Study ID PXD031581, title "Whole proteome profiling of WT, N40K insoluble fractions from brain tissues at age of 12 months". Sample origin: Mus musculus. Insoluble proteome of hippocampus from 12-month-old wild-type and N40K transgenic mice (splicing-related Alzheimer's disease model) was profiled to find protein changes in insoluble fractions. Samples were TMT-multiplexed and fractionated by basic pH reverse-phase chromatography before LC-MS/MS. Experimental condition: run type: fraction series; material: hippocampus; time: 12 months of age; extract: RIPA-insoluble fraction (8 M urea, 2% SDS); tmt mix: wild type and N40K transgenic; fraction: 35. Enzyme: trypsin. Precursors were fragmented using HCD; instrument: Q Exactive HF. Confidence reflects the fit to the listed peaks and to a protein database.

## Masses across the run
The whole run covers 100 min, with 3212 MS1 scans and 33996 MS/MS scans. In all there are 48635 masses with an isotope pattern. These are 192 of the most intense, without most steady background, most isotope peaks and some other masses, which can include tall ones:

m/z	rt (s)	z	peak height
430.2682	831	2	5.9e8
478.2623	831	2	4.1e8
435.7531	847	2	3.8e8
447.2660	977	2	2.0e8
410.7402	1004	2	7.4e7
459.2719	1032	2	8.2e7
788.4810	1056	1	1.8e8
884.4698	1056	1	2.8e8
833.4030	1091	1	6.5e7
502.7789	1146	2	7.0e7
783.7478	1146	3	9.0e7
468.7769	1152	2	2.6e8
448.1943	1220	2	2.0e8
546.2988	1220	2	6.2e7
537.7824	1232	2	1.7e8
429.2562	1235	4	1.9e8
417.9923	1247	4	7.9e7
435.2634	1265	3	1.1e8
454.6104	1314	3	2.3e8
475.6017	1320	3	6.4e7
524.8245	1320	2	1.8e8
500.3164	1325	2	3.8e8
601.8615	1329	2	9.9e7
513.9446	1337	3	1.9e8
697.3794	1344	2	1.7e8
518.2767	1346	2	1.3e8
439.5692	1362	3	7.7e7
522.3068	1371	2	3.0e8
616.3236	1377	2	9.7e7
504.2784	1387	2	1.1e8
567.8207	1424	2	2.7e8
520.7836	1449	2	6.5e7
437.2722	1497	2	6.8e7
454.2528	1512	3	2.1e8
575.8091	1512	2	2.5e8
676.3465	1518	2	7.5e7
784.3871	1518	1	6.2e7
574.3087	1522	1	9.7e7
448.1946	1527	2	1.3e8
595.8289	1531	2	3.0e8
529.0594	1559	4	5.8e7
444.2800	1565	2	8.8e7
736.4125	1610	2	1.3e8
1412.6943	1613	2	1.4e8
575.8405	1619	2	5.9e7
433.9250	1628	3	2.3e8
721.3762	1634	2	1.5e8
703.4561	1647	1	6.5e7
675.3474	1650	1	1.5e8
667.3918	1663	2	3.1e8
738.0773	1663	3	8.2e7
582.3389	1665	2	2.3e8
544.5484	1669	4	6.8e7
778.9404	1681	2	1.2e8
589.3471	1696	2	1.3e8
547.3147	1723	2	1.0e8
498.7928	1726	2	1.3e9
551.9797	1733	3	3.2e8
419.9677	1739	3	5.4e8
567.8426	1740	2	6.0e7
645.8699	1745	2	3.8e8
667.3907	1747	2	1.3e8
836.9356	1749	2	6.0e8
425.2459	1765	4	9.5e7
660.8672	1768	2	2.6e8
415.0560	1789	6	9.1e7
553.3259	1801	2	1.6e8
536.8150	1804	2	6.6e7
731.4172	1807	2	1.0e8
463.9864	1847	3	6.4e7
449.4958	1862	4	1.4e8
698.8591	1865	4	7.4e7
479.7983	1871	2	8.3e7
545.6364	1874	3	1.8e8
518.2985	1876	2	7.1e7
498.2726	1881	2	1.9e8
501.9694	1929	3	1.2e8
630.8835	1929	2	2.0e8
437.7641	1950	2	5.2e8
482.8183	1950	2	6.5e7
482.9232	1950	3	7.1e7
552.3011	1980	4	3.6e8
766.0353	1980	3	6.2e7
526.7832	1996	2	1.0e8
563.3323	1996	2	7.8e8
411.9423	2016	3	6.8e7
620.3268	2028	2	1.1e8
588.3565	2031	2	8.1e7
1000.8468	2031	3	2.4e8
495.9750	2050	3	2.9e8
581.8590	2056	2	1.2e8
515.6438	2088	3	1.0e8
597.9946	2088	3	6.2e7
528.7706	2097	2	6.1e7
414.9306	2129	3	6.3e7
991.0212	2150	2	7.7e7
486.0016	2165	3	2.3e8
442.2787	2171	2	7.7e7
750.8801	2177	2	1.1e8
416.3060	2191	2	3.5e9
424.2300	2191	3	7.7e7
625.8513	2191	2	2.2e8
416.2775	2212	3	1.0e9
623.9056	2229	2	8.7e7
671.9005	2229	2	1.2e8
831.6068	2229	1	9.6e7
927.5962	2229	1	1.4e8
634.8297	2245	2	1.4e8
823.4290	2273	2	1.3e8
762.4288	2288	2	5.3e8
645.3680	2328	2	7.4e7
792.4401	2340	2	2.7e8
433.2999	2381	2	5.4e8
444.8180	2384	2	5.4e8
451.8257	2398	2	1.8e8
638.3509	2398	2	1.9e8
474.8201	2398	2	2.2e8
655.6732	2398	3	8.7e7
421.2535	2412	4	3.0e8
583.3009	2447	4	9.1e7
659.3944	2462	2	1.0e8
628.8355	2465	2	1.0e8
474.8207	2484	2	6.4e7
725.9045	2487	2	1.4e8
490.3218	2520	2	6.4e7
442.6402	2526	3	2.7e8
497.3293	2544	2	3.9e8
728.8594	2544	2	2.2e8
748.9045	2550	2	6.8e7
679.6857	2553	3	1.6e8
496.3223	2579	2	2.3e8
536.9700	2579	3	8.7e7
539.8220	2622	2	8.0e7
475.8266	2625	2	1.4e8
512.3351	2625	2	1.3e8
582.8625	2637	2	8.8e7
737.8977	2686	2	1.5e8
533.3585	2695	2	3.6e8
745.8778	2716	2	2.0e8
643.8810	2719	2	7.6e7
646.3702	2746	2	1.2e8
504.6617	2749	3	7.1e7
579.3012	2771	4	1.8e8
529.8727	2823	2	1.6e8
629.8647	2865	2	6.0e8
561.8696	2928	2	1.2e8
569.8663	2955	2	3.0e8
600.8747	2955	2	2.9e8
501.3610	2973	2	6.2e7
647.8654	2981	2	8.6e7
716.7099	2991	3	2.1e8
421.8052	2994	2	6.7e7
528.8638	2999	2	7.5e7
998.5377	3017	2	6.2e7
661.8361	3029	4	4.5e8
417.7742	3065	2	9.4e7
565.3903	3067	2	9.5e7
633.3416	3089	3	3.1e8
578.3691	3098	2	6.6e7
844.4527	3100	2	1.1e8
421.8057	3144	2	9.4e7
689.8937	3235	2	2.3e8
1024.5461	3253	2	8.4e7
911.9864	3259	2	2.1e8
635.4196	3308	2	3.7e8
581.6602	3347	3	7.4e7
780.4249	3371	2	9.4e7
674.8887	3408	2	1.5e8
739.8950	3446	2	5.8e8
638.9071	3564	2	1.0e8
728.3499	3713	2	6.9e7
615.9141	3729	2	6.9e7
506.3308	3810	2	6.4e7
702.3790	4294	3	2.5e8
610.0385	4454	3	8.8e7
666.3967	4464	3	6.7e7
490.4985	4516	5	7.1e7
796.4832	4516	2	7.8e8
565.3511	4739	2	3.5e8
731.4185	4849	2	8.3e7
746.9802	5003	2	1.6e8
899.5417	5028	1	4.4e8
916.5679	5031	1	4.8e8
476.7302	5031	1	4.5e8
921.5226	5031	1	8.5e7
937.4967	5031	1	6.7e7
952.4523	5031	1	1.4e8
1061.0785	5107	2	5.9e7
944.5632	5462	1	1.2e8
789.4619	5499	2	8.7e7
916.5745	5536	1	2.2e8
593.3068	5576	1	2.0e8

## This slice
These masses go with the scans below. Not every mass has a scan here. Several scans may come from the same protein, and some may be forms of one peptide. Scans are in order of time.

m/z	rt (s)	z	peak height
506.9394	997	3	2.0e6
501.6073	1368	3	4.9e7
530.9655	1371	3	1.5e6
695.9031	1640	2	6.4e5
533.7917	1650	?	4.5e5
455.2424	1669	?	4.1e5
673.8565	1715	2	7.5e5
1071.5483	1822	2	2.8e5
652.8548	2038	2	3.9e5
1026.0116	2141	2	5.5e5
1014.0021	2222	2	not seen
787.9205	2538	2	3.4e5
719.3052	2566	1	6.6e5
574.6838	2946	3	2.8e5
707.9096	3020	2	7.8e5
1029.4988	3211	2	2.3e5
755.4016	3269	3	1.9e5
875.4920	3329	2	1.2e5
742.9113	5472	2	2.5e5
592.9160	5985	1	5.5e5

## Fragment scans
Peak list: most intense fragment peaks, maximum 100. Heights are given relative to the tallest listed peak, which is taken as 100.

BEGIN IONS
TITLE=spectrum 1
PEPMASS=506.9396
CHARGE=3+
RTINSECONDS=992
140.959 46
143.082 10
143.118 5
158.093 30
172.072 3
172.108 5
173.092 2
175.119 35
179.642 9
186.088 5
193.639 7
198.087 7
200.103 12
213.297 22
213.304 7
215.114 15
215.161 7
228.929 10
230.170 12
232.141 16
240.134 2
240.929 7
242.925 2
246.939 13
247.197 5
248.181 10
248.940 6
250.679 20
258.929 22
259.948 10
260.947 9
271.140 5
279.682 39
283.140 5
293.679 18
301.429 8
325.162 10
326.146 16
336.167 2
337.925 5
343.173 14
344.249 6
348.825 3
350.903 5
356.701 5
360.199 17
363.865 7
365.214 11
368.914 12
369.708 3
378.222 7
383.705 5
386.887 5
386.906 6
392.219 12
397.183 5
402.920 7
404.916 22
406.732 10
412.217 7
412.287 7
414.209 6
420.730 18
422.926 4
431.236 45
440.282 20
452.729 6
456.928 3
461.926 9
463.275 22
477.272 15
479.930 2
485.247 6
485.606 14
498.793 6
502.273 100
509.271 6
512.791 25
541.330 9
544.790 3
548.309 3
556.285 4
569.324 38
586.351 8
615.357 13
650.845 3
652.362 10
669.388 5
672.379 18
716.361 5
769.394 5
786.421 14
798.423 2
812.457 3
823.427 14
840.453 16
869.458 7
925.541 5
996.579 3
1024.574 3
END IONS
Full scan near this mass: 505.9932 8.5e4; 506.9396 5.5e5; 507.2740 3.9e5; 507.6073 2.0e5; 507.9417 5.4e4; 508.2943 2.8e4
Match: [TMT6plex]-RAEM[Oxidation]NGLAAQGR
Confidence: 99%
From: Fructose-bisphosphate aldolase C (Aldoc, P05063)
Peak annotations:
y1 +R: 175.12
y2 +G: 232.14
y3 +Q: 360.20
y4 +A: 431.24
y5 +A: 502.27
y6 +L: 615.36
y7 +G: 672.38
y8 +N: 786.42
b1++ +[TMT6plex]-R: 193.64
b3 +AE: 586.35
b3++: 293.68
b6++ +M[Oxidation]NG: 452.73
b7++ +L: 509.27
b8++ +A: 544.79
y1-NH3: 158.09
y2-NH3: 215.11
y3-NH3: 343.17
y4-NH3: 414.21
y5-NH3: 485.25
y8-NH3: 769.39
y9-CH4SO: 869.46
b2-NH3: 440.28
b3-NH3: 569.32
b4-CH4SO: 669.39
b4-NH3: 716.36
b6-CH4SO: 840.45
b8-CH4SO: 1024.57
p-CH4SO+++: 485.61
int(AAQ): 271.14
cleaved tag: 230.17

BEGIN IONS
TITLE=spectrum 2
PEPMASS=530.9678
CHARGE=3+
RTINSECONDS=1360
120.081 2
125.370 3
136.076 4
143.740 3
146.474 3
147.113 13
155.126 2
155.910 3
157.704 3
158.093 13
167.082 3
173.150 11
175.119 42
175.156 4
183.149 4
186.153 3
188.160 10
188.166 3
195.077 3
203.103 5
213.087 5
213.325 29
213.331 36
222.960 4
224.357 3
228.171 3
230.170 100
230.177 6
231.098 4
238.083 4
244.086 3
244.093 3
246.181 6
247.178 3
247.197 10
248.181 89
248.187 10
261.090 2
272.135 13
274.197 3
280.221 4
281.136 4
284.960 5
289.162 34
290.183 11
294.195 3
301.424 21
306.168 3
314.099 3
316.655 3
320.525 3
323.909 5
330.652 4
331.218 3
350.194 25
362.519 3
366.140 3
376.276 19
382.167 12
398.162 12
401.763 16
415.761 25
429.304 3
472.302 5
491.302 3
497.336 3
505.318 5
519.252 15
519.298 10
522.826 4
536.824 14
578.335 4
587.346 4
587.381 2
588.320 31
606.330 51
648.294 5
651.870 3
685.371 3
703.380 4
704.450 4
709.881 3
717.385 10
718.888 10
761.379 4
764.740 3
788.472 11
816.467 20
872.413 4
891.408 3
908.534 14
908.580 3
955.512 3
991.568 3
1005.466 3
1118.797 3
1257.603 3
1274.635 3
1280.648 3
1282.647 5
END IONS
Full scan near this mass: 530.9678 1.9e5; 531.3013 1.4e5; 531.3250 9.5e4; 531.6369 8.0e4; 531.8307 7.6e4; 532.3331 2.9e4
Match: [TMT6plex]-K[TMT6plex]NELETENR
Confidence: 99%
From: Protein Hook homolog 3 (Hook3, Q8BUK6)
Peak annotations:
y1 +R: 175.12
y2 +N: 289.16
y4 +TE: 519.25
y5 +E: 648.29
y6 +L: 761.38
b3++ +[TMT6plex]-K[TMT6plex]NE: 415.76
b4++ +L: 472.30
b5++ +E: 536.82
b6++ +T: 587.35
b7++ +E: 651.87
y1-NH3: 158.09
y2-NH3: 272.14
y7-H2O: 872.41
cleaved tag: 230.17

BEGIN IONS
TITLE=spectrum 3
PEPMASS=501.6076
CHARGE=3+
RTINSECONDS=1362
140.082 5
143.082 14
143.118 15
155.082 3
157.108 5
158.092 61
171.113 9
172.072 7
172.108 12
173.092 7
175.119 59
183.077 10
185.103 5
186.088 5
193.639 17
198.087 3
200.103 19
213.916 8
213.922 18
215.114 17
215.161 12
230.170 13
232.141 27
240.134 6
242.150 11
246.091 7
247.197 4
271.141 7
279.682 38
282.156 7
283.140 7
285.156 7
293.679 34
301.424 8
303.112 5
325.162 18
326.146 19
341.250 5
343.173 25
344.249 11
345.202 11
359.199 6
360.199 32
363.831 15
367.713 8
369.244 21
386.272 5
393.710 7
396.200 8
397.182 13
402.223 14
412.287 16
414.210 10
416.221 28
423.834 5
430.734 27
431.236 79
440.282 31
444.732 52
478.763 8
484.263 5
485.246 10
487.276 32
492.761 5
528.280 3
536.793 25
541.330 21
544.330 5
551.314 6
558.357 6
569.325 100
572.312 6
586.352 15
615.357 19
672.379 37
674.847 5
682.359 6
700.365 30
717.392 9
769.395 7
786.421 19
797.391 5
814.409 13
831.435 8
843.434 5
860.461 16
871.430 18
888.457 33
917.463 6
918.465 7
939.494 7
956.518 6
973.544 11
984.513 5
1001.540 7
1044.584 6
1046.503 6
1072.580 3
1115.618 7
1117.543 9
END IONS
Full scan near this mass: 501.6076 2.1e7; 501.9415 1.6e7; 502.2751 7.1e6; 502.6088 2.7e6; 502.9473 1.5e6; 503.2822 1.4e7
Relative to scan 1, this peptide measures about 16.00 Da lighter. The peaks in common include scan 1's b3++, y1, y2, y3, y4, y6, y7 and y8. Shifted by that mass, divided by the ion's charge: that scan's b6++ to 444.73, b8++ to 536.79.
Match: [TMT6plex]-RAEMNGLAAQGR
Confidence: 99%
From: Fructose-bisphosphate aldolase C (Aldoc, P05063)
Peak annotations:
y1 +R: 175.12
y2 +G: 232.14
y3 +Q: 360.20
y4 +A: 431.24
y6 +LA: 615.36
y7 +G: 672.38
y8 +N: 786.42
y9 +M: 917.46
y10 +E: 1046.50
y11 +A: 1117.54
b1 +[TMT6plex]-R: 386.27
b1++: 193.64
b3 +AE: 586.35
b3++: 293.68
b4 +M: 717.39
b4++: 359.20
b5 +N: 831.44
b5++: 416.22
b6 +G: 888.46
b6++: 444.73
b7 +L: 1001.54
b8 +A: 1072.58
b8++: 536.79
b9++ +A: 572.31
y1-H2O: 157.11
y1-NH3: 158.09
y2-NH3: 215.11
y3-NH3: 343.17
y4-NH3: 414.21
y5-NH3: 485.25
y8-NH3: 769.40
b2-NH3: 440.28
b3-NH3: 569.33
b4-NH3: 700.37
b5-NH3: 814.41
b6-NH3: 871.43
b7-NH3: 984.51
b7-NH3++: 492.76
b8-NH3++: 528.28
a3: 558.36
a6: 860.46
a7: 973.54
a8: 1044.58
int(AA): 143.08
int(GL-CO): 143.12
int(GL): 171.11
int(NG): 172.07
int(AQ-CO): 172.11
int(QG): 186.09
int(AQ): 200.10
int(GLA): 242.15
int(MN): 246.09
int(AAQ): 271.14
int(NGL): 285.16
int(MNG): 303.11
cleaved tag: 230.17
y9 iso1: 918.47

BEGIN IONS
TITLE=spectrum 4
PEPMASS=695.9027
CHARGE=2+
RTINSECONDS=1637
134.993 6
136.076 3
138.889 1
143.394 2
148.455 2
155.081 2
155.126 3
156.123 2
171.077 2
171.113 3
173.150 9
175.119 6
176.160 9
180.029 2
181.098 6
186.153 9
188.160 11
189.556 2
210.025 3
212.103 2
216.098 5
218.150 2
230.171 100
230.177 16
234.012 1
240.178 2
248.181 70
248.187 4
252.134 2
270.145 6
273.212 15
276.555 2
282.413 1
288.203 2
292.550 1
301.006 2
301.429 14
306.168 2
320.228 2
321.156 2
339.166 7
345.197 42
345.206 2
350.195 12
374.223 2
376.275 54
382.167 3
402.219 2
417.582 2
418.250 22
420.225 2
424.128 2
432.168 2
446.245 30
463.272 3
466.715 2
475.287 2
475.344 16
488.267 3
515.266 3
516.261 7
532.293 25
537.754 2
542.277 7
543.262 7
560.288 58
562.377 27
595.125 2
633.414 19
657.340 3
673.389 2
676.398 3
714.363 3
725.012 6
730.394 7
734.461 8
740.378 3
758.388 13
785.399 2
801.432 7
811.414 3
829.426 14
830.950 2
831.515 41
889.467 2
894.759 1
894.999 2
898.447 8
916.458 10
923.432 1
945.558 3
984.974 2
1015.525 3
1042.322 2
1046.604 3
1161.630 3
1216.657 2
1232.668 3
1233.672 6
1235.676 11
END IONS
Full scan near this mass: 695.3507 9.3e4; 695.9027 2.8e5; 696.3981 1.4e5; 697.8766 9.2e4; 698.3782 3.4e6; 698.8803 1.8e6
Match: [TMT6plex]-DTNPTASVK[TMT6plex]
Confidence: 99%
From: Hexokinase HKDC1 (Hkdc1, Q91W97)
Peak annotations:
y1 +K[TMT6plex]: 376.28
y2 +V: 475.34
y3 +S: 562.38
y4 +A: 633.41
y5 +T: 734.46
y6 +P: 831.52
y7 +N: 945.56
y8 +T: 1046.60
b1 +[TMT6plex]-D: 345.20
b2 +T: 446.25
b3 +N: 560.29
b4 +P: 657.34
b5 +T: 758.39
b6 +A: 829.43
b7 +S: 916.46
b8 +V: 1015.53
b3-H2O: 542.28
b3-NH3: 543.26
b5-H2O: 740.38
b6-H2O: 811.41
b7-H2O: 898.45
a2: 418.25
a3: 532.29
a5: 730.39
a6: 801.43
int(NP): 212.10
int(TN): 216.10
int(PTA-H2O): 252.13
int(PTA): 270.15
cleaved tag: 230.17

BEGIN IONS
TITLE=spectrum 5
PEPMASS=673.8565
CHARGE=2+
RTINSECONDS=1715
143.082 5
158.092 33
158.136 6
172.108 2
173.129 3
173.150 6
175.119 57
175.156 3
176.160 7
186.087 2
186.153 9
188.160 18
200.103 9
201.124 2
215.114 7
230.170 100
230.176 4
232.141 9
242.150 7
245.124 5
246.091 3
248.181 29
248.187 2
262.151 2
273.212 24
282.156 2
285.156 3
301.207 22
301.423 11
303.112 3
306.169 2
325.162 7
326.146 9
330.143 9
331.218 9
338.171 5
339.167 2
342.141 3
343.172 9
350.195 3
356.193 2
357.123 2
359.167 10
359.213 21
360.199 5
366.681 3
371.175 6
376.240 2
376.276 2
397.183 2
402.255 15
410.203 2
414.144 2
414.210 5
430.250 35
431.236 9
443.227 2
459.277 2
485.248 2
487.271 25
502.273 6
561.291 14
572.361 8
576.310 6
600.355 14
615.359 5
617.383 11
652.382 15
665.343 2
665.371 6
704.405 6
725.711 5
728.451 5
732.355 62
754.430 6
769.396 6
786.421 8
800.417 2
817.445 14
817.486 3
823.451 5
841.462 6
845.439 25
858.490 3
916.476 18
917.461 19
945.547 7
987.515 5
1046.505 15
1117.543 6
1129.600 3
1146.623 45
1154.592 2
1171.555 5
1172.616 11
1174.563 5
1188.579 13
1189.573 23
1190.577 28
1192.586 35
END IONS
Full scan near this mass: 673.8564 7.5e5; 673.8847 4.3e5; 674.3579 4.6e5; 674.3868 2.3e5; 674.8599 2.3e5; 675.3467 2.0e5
Relative to scan 3, this peptide measures about 156.10 Da lighter. The peaks in common include scan 3's y1, y2, y3, y4, y6, y8, y9 and y10. Shifted by that mass: scan 3's b3 to 430.25 (b2 here), b4 to 561.29 (b3 here), b6 to 732.36 (b5 here), b7 to 845.44 (b6 here), b8 to 916.48 (b7 here).
Match: [TMT6plex]-AEMNGLAAQGR
Confidence: 99%
From: Fructose-bisphosphate aldolase C (Aldoc, P05063)
Peak annotations:
y1 +R: 175.12
y2 +G: 232.14
y3 +Q: 360.20
y4 +A: 431.24
y5 +A: 502.27
y6 +L: 615.36
y8 +NG: 786.42
y9 +M: 917.46
y10 +E: 1046.51
b1 +[TMT6plex]-A: 301.21
b2 +E: 430.25
b3 +M: 561.29
b5 +NG: 732.36
b6 +L: 845.44
b7 +A: 916.48
b8 +A: 987.52
y1-NH3: 158.09
y2-NH3: 215.11
y3-NH3: 343.17
y4-NH3: 414.21
y5-NH3: 485.25
y8-NH3: 769.40
b10-H2O: 1154.59
a1: 273.21
a2: 402.26
a6: 817.45
p-NH3++: 665.34
int(GLA): 242.15
int(NGL): 285.16
int(MNG): 303.11
int(NGLA): 356.19
cleaved tag: 230.17

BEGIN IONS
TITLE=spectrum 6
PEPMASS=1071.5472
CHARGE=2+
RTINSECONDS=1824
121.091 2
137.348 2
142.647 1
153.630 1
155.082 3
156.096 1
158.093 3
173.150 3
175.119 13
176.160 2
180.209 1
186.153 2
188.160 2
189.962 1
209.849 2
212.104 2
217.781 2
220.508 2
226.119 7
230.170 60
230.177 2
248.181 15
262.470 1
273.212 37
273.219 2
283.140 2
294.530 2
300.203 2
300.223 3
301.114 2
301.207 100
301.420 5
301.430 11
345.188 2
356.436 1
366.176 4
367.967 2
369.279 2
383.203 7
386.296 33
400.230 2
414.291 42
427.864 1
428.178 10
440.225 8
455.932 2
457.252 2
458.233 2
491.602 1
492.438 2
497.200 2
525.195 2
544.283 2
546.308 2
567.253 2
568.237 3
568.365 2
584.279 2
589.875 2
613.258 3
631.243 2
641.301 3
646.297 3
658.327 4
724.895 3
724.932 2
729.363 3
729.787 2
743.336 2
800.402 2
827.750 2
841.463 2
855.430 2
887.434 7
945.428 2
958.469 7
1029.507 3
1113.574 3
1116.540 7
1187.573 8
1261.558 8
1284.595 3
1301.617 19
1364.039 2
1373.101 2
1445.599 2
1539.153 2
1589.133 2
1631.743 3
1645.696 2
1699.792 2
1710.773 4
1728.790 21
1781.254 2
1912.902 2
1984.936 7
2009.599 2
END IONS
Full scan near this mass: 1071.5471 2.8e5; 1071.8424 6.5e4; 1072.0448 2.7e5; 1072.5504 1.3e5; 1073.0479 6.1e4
Match: [TMT6plex]-ALPGGTDNASAASAAGGSGPQR
Confidence: 99%
From: Neuronal pentraxin receptor (Nptxr, Q99J85)
Peak annotations:
y1 +R: 175.12
y3 +PQ: 400.23
y4 +G: 457.25
y5 +S: 544.28
y7 +GG: 658.33
y8 +A: 729.36
y9 +A: 800.40
y10 +S: 887.43
y11 +A: 958.47
y12 +A: 1029.51
y13 +S: 1116.54
y14 +A: 1187.57
y15 +N: 1301.62
y19: 1631.74
y20 +P: 1728.79
b1 +[TMT6plex]-A: 301.21
b2 +L: 414.29
b4 +PG: 568.37
b7 +GTD: 841.46
b10 +NAS: 1113.57
y1-NH3: 158.09
y3-NH3: 383.20
y4-NH3: 440.23
y6-NH3: 584.28
y7-NH3: 641.30
y15-NH3: 1284.60
y20-H2O: 1710.77
a1: 273.21
a2: 386.30
int(PG): 155.08
int(PGG): 212.10
int(PQ): 226.12
int(GPQ): 283.14
int(DNA): 301.11
int(PGGTD): 428.18
cleaved tag: 230.17

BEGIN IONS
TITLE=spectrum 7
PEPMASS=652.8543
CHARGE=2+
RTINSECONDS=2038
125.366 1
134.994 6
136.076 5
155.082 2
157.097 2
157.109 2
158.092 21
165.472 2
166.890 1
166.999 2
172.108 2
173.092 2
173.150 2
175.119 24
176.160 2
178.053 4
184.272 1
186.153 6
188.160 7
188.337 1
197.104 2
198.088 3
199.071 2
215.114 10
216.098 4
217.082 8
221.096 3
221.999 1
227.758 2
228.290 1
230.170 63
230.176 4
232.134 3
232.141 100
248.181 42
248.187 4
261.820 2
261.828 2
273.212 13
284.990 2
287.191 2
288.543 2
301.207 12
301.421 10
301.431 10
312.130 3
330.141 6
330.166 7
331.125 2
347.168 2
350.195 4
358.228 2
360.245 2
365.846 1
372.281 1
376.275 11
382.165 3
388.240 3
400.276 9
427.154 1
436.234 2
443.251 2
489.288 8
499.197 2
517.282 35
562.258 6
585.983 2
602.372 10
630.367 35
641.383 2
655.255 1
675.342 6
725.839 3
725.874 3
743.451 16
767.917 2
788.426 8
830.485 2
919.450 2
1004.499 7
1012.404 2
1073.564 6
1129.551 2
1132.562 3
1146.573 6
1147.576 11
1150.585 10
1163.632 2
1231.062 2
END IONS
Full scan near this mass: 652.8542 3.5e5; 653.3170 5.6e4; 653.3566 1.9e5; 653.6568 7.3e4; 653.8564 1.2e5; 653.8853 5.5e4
Match: [TMT6plex]-ASELLSQDGR
Confidence: 99%
From: Serine/threonine-protein phosphatase 2A 56 kDa regulatory subunit gamma isoform (Ppp2r5c, Q60996)
Peak annotations:
y1 +R: 175.12
y2 +G: 232.14
y3 +D: 347.17
y5 +SQ: 562.26
y6 +L: 675.34
y7 +L: 788.43
y9 +SE: 1004.50
b1 +[TMT6plex]-A: 301.21
b2 +S: 388.24
b3 +E: 517.28
b4 +L: 630.37
b5 +L: 743.45
b6 +S: 830.49
b8 +QD: 1073.56
y1-H2O: 157.11
y1-NH3: 158.09
y2-NH3: 215.11
y3-NH3: 330.14
a1: 273.21
a2: 360.25
a3: 489.29
a4: 602.37
int(SQ-H2O): 198.09
int(SE-H2O): 199.07
int(SQ): 216.10
int(SE): 217.08
int(SEL): 330.17
int(SQD): 331.13
int(SELL): 443.25
cleaved tag: 230.17

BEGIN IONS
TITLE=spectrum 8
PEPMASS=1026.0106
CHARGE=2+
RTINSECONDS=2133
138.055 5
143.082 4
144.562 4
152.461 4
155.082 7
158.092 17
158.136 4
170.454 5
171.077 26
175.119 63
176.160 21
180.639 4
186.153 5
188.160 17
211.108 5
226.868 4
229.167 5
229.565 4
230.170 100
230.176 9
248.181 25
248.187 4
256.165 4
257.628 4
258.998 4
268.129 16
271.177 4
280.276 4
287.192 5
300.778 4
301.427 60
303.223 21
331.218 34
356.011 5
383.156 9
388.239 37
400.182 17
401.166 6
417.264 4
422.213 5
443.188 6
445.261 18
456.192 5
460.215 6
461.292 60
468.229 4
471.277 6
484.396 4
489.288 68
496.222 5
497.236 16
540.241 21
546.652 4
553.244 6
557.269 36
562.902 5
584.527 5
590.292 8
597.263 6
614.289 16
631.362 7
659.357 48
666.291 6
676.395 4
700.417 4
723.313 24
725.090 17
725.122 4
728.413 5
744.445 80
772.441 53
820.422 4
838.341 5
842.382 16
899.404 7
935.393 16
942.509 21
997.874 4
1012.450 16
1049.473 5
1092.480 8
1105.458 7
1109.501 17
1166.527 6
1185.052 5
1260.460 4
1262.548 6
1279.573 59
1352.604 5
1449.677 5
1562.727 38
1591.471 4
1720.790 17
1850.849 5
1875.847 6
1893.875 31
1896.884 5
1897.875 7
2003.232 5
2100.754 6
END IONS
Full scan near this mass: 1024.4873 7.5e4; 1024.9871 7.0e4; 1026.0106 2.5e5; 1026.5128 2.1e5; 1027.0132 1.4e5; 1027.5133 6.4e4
Match: [TMT6plex]-TGTP[Oxidation]GLP[Oxidation]GPP[Oxidation]GPMGPP[Oxidation]GDR
Confidence: 75%
From: Collagen alpha-1(XII) chain (Col12a1, Q60847), if the peptide is right
Peak annotations:
y1 +R: 175.12
y4 +P[Oxidation]GD: 460.22
y5 +P: 557.27
y6 +G: 614.29
y8 +PM: 842.38
y9 +G: 899.40
y10 +P[Oxidation]: 1012.45
y11 +P: 1109.50
y12 +G: 1166.53
y13 +P[Oxidation]: 1279.57
y15 +GL: 1449.68
y16 +P[Oxidation]: 1562.73
y18 +GT: 1720.79
b1 +[TMT6plex]-T: 331.22
b2 +G: 388.24
b3 +T: 489.29
b5 +P[Oxidation]G: 659.36
b6 +L: 772.44
b8 +P[Oxidation]G: 942.51
y1-NH3: 158.09
y4-NH3: 443.19
y5-NH3: 540.24
y6-NH3: 597.26
y11-NH3: 1092.48
y13-NH3: 1262.55
b3-H2O: 471.28
a1: 303.22
a3: 461.29
a5: 631.36
a6: 744.45
int(P[Oxidation]G-CO): 143.08
int(GP): 155.08
int(P[Oxidation]G): 171.08
int(PP[Oxidation]): 211.11
int(P[Oxidation]GP): 268.13
int(PP[Oxidation]GD): 383.16
int(P[Oxidation]GPMG): 456.19
int(PP[Oxidation]GPM): 496.22
int(PP[Oxidation]GPMG): 553.24
cleaved tag: 230.17

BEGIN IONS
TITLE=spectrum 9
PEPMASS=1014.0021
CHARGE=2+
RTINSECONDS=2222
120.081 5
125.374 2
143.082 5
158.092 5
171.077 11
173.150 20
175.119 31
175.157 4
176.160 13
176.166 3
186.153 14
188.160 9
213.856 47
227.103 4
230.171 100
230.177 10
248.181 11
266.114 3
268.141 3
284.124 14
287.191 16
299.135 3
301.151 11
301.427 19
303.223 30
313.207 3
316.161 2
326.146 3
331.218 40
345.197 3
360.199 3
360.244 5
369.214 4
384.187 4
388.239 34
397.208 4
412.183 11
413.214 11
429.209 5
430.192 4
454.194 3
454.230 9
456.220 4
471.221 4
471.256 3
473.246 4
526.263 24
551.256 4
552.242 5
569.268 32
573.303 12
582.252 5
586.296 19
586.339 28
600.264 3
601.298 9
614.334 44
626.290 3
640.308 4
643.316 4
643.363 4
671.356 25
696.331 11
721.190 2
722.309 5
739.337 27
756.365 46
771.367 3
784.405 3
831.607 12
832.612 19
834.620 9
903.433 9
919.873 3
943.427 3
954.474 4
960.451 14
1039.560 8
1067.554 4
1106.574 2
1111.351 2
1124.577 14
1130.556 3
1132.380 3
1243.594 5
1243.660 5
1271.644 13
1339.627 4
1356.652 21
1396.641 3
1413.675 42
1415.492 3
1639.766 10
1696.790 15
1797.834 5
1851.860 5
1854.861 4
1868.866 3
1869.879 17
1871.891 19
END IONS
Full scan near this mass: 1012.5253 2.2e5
Match: [TMT6plex]-TGPEGP[Oxidation]P[Oxidation]GLGFP[Oxidation]GP[Oxidation]P[Oxidation]GQR
Confidence: 90%
From: Collagen alpha-4(IV) chain (Col4a4, Q9QZR9)
Peak annotations:
y1 +R: 175.12
y3 +GQ: 360.20
y4 +P[Oxidation]: 473.25
y5 +P[Oxidation]: 586.30
y6 +G: 643.32
y7 +P[Oxidation]: 756.37
y8 +F: 903.43
y9 +G: 960.45
y11 +GL: 1130.56
y12 +P[Oxidation]: 1243.59
y13 +P[Oxidation]: 1356.65
y14 +G: 1413.68
y16 +PE: 1639.77
y17 +G: 1696.79
b1 +[TMT6plex]-T: 331.22
b2 +G: 388.24
b4 +PE: 614.33
b5 +G: 671.36
b6 +P[Oxidation]: 784.41
b8 +P[Oxidation]G: 954.47
b9 +L: 1067.55
b10 +G: 1124.58
b11 +F: 1271.64
y1-NH3: 158.09
y4-NH3: 456.22
y5-NH3: 569.27
y6-NH3: 626.29
y7-NH3: 739.34
y9-NH3: 943.43
y13-NH3: 1339.63
y14-NH3: 1396.64
b10-H2O: 1106.57
a1: 303.22
a2: 360.24
a4: 586.34
a5: 643.36
a9: 1039.56
int(GP[Oxidation]-CO): 143.08
int(GP[Oxidation]): 171.08
int(PE): 227.10
int(GPE-H2O): 266.11
int(GPE): 284.12
int(P[Oxidation]GQ): 299.14
int(P[Oxidation]P[Oxidation]GL): 397.21
int(P[Oxidation]P[Oxidation]GQ): 412.18
int(P[Oxidation]GP[Oxidation]P[Oxidation]G): 454.19
int(P[Oxidation]P[Oxidation]GLG): 454.23
int(P[Oxidation]GP[Oxidation]P[Oxidation]GQ): 582.25
int(P[Oxidation]P[Oxidation]GLGF): 601.30
imm F: 120.08
cleaved tag: 230.17

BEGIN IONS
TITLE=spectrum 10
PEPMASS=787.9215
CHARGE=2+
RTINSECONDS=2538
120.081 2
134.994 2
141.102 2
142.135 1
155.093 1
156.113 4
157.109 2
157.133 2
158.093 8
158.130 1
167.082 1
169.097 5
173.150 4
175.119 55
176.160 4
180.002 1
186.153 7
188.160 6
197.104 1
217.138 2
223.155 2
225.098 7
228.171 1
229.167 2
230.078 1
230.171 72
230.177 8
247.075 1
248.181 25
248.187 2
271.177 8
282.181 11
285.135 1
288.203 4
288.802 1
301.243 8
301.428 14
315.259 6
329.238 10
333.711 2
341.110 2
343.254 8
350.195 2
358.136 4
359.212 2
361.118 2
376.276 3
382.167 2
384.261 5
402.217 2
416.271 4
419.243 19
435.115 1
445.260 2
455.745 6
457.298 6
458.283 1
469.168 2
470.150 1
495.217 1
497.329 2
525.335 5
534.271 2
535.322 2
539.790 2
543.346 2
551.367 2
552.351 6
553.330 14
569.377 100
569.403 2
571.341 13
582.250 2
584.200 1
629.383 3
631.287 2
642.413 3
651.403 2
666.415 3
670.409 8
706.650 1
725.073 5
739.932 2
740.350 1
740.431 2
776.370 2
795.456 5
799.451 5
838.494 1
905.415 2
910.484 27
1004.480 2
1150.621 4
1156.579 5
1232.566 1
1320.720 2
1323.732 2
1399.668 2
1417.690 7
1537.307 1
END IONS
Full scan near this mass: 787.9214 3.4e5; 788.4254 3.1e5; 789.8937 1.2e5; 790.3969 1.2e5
Match: [TMT6plex]-INNVEQNDMLR
Confidence: 90%
From: Sodium/hydrogen exchanger 7 (Slc9a7, Q8BLV3)
Peak annotations:
y1 +R: 175.12
y2 +L: 288.20
y3 +M: 419.24
y4 +D: 534.27
y6 +QN: 776.37
y7 +E: 905.42
y8 +V: 1004.48
y10 +NN: 1232.57
b1 +[TMT6plex]-I: 343.25
b2 +N: 457.30
b3 +N: 571.34
b4 +V: 670.41
b5 +E: 799.45
b8 +QND: 1156.58
y1-H2O: 157.11
y1-NH3: 158.09
y2-NH3: 271.18
y3-NH3: 402.22
y5-NH3: 631.29
b3-H2O: 553.33
b6-NH3: 910.48
a1: 315.26
a3: 543.35
a4: 642.41
int(QND): 358.14
int(NDM): 361.12
cleaved tag: 230.17

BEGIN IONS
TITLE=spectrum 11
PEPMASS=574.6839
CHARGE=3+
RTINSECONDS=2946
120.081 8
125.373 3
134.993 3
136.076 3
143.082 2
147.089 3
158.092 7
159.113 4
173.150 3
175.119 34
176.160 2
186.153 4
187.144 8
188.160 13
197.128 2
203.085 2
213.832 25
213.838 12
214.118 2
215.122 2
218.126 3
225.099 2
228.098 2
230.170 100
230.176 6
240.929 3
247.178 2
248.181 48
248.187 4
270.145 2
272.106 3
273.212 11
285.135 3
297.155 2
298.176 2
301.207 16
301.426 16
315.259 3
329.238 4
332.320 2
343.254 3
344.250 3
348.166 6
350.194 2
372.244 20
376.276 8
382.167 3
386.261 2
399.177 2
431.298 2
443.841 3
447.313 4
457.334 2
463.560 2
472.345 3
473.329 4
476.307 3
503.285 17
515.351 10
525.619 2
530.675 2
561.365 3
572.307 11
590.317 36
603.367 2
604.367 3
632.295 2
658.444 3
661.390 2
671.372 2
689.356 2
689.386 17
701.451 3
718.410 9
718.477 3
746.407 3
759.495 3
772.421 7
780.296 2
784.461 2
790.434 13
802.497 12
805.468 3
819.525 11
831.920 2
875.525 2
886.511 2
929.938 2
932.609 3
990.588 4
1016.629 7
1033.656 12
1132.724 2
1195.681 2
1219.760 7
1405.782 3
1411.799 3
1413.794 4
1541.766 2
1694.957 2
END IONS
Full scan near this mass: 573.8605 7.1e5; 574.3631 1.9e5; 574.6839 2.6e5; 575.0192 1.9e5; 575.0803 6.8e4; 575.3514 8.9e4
Match: [TMT6plex]-AAMSVTLTSVK[TMT6plex]R
Confidence: 99%
From: Sorbin and SH3 domain-containing protein 2 (Sorbs2, Q3UTJ2)
Peak annotations:
y1 +R: 175.12
y4 +SVK[TMT6plex]: 718.48
y5 +T: 819.53
y6 +L: 932.61
y7 +T: 1033.66
y8 +V: 1132.72
y9 +S: 1219.76
b1 +[TMT6plex]-A: 301.21
b2 +A: 372.24
b3 +M: 503.29
b4 +S: 590.32
b5 +V: 689.39
b6 +T: 790.43
y1-NH3: 158.09
y2-NH3: 515.35
y4-NH3: 701.45
y5-NH3: 802.50
y7-NH3: 1016.63
b4-H2O: 572.31
b5-H2O: 671.37
b6-H2O: 772.42
a1: 273.21
a2: 344.25
a5: 661.39
cleaved tag: 230.17

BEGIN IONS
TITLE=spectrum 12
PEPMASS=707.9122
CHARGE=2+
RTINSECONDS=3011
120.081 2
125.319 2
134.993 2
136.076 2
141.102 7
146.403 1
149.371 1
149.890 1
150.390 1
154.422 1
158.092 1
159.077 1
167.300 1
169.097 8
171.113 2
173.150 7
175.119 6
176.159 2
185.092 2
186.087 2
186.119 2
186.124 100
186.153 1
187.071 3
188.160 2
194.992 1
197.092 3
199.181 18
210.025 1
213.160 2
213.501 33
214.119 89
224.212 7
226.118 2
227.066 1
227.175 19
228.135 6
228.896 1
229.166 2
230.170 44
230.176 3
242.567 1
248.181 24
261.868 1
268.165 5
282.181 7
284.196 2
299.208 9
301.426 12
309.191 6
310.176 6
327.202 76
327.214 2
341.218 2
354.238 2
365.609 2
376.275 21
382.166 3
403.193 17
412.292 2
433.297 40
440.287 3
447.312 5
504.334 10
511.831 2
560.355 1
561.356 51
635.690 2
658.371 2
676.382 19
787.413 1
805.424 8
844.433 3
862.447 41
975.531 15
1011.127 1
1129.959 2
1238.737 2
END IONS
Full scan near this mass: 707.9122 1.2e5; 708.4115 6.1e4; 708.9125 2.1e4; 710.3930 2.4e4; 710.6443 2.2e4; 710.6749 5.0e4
Match: NVLLLGEDGAGK[TMT6plex]
Confidence: 99%
From: Cytoplasmic dynein 1 light intermediate chain 1 (Dync1li1, Q8R1Q8)
Peak annotations:
y1 +K[TMT6plex]: 376.28
y2 +G: 433.30
y3 +A: 504.33
y4 +G: 561.36
y5 +D: 676.38
y6 +E: 805.42
y7 +G: 862.45
y8 +L: 975.53
b2 +NV: 214.12
b3 +L: 327.20
b4 +L: 440.29
y5-H2O: 658.37
y6-H2O: 787.41
y7-H2O: 844.43
b2-NH3: 197.09
b3-H2O: 309.19
b3-NH3: 310.18
a2: 186.12
a3: 299.21
a4: 412.29
int(GE-CO): 159.08
int(LG): 171.11
int(GAG): 186.09
int(GE): 187.07
int(LL-CO): 199.18
int(VL): 213.16
int(LL): 227.18
int(LLG): 284.20
cleaved tag: 230.17

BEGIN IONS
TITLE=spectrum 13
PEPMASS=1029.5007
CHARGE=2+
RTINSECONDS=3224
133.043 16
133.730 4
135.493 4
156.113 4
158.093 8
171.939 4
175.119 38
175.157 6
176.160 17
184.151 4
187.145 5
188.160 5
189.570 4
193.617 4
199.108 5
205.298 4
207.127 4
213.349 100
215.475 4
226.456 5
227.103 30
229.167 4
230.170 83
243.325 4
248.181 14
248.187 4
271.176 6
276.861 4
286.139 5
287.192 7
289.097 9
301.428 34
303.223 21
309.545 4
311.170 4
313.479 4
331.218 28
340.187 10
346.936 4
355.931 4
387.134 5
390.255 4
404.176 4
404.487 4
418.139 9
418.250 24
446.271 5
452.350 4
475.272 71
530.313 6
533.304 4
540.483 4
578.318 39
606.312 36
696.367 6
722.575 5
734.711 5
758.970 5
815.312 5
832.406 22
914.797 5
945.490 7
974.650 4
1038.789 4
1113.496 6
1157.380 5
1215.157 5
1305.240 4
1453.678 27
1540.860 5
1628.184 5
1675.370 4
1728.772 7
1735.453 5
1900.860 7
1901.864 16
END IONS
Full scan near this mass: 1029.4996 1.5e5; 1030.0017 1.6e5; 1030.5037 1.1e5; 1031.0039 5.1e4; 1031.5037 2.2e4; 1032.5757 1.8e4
Match: [TMT6plex]-TSGMPEIC[Carbamidomethyl]QEYSGTLR
Confidence: 99%
From: Desmoglein-1 (DSG1, Q02413, Homo sapiens), a common contaminant
Peak annotations:
y1 +R: 175.12
y4 +GTL: 446.27
y5 +S: 533.30
y6 +Y: 696.37
y9 +C[Carbamidomethyl]QE: 1113.50
b1 +[TMT6plex]-T: 331.22
b2 +S: 418.25
b3 +G: 475.27
b4 +M: 606.31
b6 +PE: 832.41
b7 +I: 945.49
y1-NH3: 158.09
y2-NH3: 271.18
a1: 303.22
a2: 390.26
a4: 578.32
int(PEI): 340.19
int(C[Carbamidomethyl]QE): 418.14
imm C(cam): 133.04
cleaved tag: 230.17

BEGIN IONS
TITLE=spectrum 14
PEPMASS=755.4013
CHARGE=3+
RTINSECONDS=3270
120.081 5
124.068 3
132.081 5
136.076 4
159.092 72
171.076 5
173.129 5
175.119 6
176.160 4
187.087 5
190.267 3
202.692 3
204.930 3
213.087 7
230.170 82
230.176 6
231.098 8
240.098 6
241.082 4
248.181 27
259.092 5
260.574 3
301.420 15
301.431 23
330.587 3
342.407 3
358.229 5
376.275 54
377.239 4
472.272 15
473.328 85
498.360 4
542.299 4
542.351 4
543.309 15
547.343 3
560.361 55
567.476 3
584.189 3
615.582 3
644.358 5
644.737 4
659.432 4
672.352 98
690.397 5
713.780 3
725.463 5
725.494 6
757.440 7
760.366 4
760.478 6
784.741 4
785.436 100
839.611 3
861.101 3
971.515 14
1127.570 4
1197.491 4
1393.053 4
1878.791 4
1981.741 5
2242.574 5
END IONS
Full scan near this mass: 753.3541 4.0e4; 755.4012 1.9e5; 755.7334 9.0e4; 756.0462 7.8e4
Match: [TMT6plex]-QNAEIWSSTEETVSPK[TMT6plex]
Confidence: 99%
From: Sorbin and SH3 domain-containing protein 2 (Sorbs2, Q3UTJ2)
Peak annotations:
y1 +K[TMT6plex]: 376.28
y2 +P: 473.33
y3 +S: 560.36
y4 +V: 659.43
y5 +T: 760.48
b1 +[TMT6plex]-Q: 358.23
b2 +N: 472.27
b3 +A: 543.31
b4 +E: 672.35
b5 +I: 785.44
b6 +W: 971.52
y3-H2O: 542.35
b8-H2O: 1127.57
a4: 644.36
a5: 757.44
int(TE-H2O): 213.09
int(TE): 231.10
int(EE-H2O): 241.08
int(EE): 259.09
imm W: 159.09
cleaved tag: 230.17

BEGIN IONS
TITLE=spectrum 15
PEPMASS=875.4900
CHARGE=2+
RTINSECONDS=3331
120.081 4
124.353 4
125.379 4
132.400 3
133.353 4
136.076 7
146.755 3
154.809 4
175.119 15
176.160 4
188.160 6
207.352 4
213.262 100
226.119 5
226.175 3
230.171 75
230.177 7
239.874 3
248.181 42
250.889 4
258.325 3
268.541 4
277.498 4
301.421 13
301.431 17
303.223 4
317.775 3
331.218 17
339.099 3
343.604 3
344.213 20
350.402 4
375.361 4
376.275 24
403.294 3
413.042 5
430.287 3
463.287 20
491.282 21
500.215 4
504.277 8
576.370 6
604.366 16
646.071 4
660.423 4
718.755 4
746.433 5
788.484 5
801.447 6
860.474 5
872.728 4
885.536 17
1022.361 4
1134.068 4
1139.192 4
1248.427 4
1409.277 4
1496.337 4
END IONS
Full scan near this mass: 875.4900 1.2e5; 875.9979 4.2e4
Match: [TMT6plex]-NFLM[Oxidation]NPQNGLK[TMT6plex]
Confidence: 99%
From: Ubiquitin-like domain-containing CTD phosphatase 1 (Ublcp1, Q8BGR9)
Peak annotations:
y1 +K[TMT6plex]: 376.28
y4 +NGL: 660.42
y5 +Q: 788.48
y6 +P: 885.54
b1 +[TMT6plex]-N: 344.21
b2 +F: 491.28
b3 +L: 604.37
b5-CH4SO: 801.45
a2: 463.29
a3: 576.37
imm F: 120.08
cleaved tag: 230.17

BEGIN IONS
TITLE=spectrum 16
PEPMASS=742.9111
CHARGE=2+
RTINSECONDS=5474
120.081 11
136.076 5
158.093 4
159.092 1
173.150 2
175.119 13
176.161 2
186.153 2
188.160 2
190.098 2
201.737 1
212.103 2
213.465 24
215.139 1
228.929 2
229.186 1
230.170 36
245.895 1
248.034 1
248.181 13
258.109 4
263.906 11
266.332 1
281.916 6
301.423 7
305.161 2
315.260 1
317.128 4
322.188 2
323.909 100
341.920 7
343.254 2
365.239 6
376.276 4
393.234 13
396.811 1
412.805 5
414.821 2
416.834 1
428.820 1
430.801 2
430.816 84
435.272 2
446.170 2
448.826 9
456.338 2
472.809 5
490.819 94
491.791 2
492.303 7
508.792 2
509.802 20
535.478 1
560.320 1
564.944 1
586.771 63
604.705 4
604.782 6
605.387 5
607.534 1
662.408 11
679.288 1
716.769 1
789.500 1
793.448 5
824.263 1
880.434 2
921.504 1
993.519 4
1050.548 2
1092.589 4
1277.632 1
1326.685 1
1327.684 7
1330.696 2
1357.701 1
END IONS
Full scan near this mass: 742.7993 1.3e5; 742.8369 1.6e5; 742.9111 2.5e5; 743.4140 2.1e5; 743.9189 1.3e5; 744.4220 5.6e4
Match: [TMT6plex]-YVLGMQELFR
Confidence: 90%
From: THO complex subunit 3 (Thoc3, Q8VE80)
Peak annotations:
y1 +R: 175.12
y2 +F: 322.19
y3 +L: 435.27
y7: 880.43
y8 +L: 993.52
y9 +V: 1092.59
b1 +[TMT6plex]-Y: 393.23
b2 +V: 492.30
b3 +L: 605.39
b4 +G: 662.41
b5 +M: 793.45
b6 +Q: 921.50
b7 +E: 1050.55
y1-NH3: 158.09
y2-NH3: 305.16
a1: 365.24
imm F: 120.08
imm Y: 136.08
cleaved tag: 230.17

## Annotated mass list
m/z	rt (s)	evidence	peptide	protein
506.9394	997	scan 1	[TMT6plex]-RAEM[Oxidation]NGLAAQGR	Aldoc
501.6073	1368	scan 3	[TMT6plex]-RAEMNGLAAQGR	Aldoc
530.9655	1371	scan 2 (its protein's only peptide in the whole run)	[TMT6plex]-K[TMT6plex]NELETENR	Hook3 (rests on one peptide)
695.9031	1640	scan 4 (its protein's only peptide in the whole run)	[TMT6plex]-DTNPTASVK[TMT6plex]	Hkdc1 (rests on one peptide)
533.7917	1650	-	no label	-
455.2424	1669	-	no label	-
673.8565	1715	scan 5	[TMT6plex]-AEMNGLAAQGR	Aldoc
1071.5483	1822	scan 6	[TMT6plex]-ALPGGTDNASAASAAGGSGPQR	Nptxr
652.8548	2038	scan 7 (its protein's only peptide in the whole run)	[TMT6plex]-ASELLSQDGR	Ppp2r5c (rests on one peptide)
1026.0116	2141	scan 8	[TMT6plex]-TGTP[Oxidation]GLP[Oxidation]GPP[Oxidation]GPMGPP[Oxidation]GDR (uncertain)	Col12a1, if the peptide is right
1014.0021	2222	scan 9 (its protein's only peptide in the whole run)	[TMT6plex]-TGPEGP[Oxidation]P[Oxidation]GLGFP[Oxidation]GP[Oxidation]P[Oxidation]GQR	Col4a4 (rests on one peptide)
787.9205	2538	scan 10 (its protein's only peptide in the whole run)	[TMT6plex]-INNVEQNDMLR	Slc9a7 (rests on one peptide)
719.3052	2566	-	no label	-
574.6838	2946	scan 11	[TMT6plex]-AAMSVTLTSVK[TMT6plex]R	Sorbs2
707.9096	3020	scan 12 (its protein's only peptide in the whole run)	NVLLLGEDGAGK[TMT6plex]	Dync1li1 (rests on one peptide)
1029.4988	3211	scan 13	[TMT6plex]-TSGMPEIC[Carbamidomethyl]QEYSGTLR	DSG1 of Homo sapiens, a contaminant
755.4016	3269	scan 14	[TMT6plex]-QNAEIWSSTEETVSPK[TMT6plex]	Sorbs2
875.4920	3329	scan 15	[TMT6plex]-NFLM[Oxidation]NPQNGLK[TMT6plex]	Ublcp1
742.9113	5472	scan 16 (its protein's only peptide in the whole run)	[TMT6plex]-YVLGMQELFR	Thoc3 (rests on one peptide)
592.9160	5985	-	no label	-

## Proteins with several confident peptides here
- Scans 1, 3 and 5: 2 peptides of Fructose-bisphosphate aldolase C (Aldoc, P05063). These scans cover residues 331-342 of its 363 residues.
- Scans 11 and 14: 2 peptides of Sorbin and SH3 domain-containing protein 2 (Sorbs2, Q3UTJ2). These scans cover residues 13-24 and 443-458 of its 1180 residues.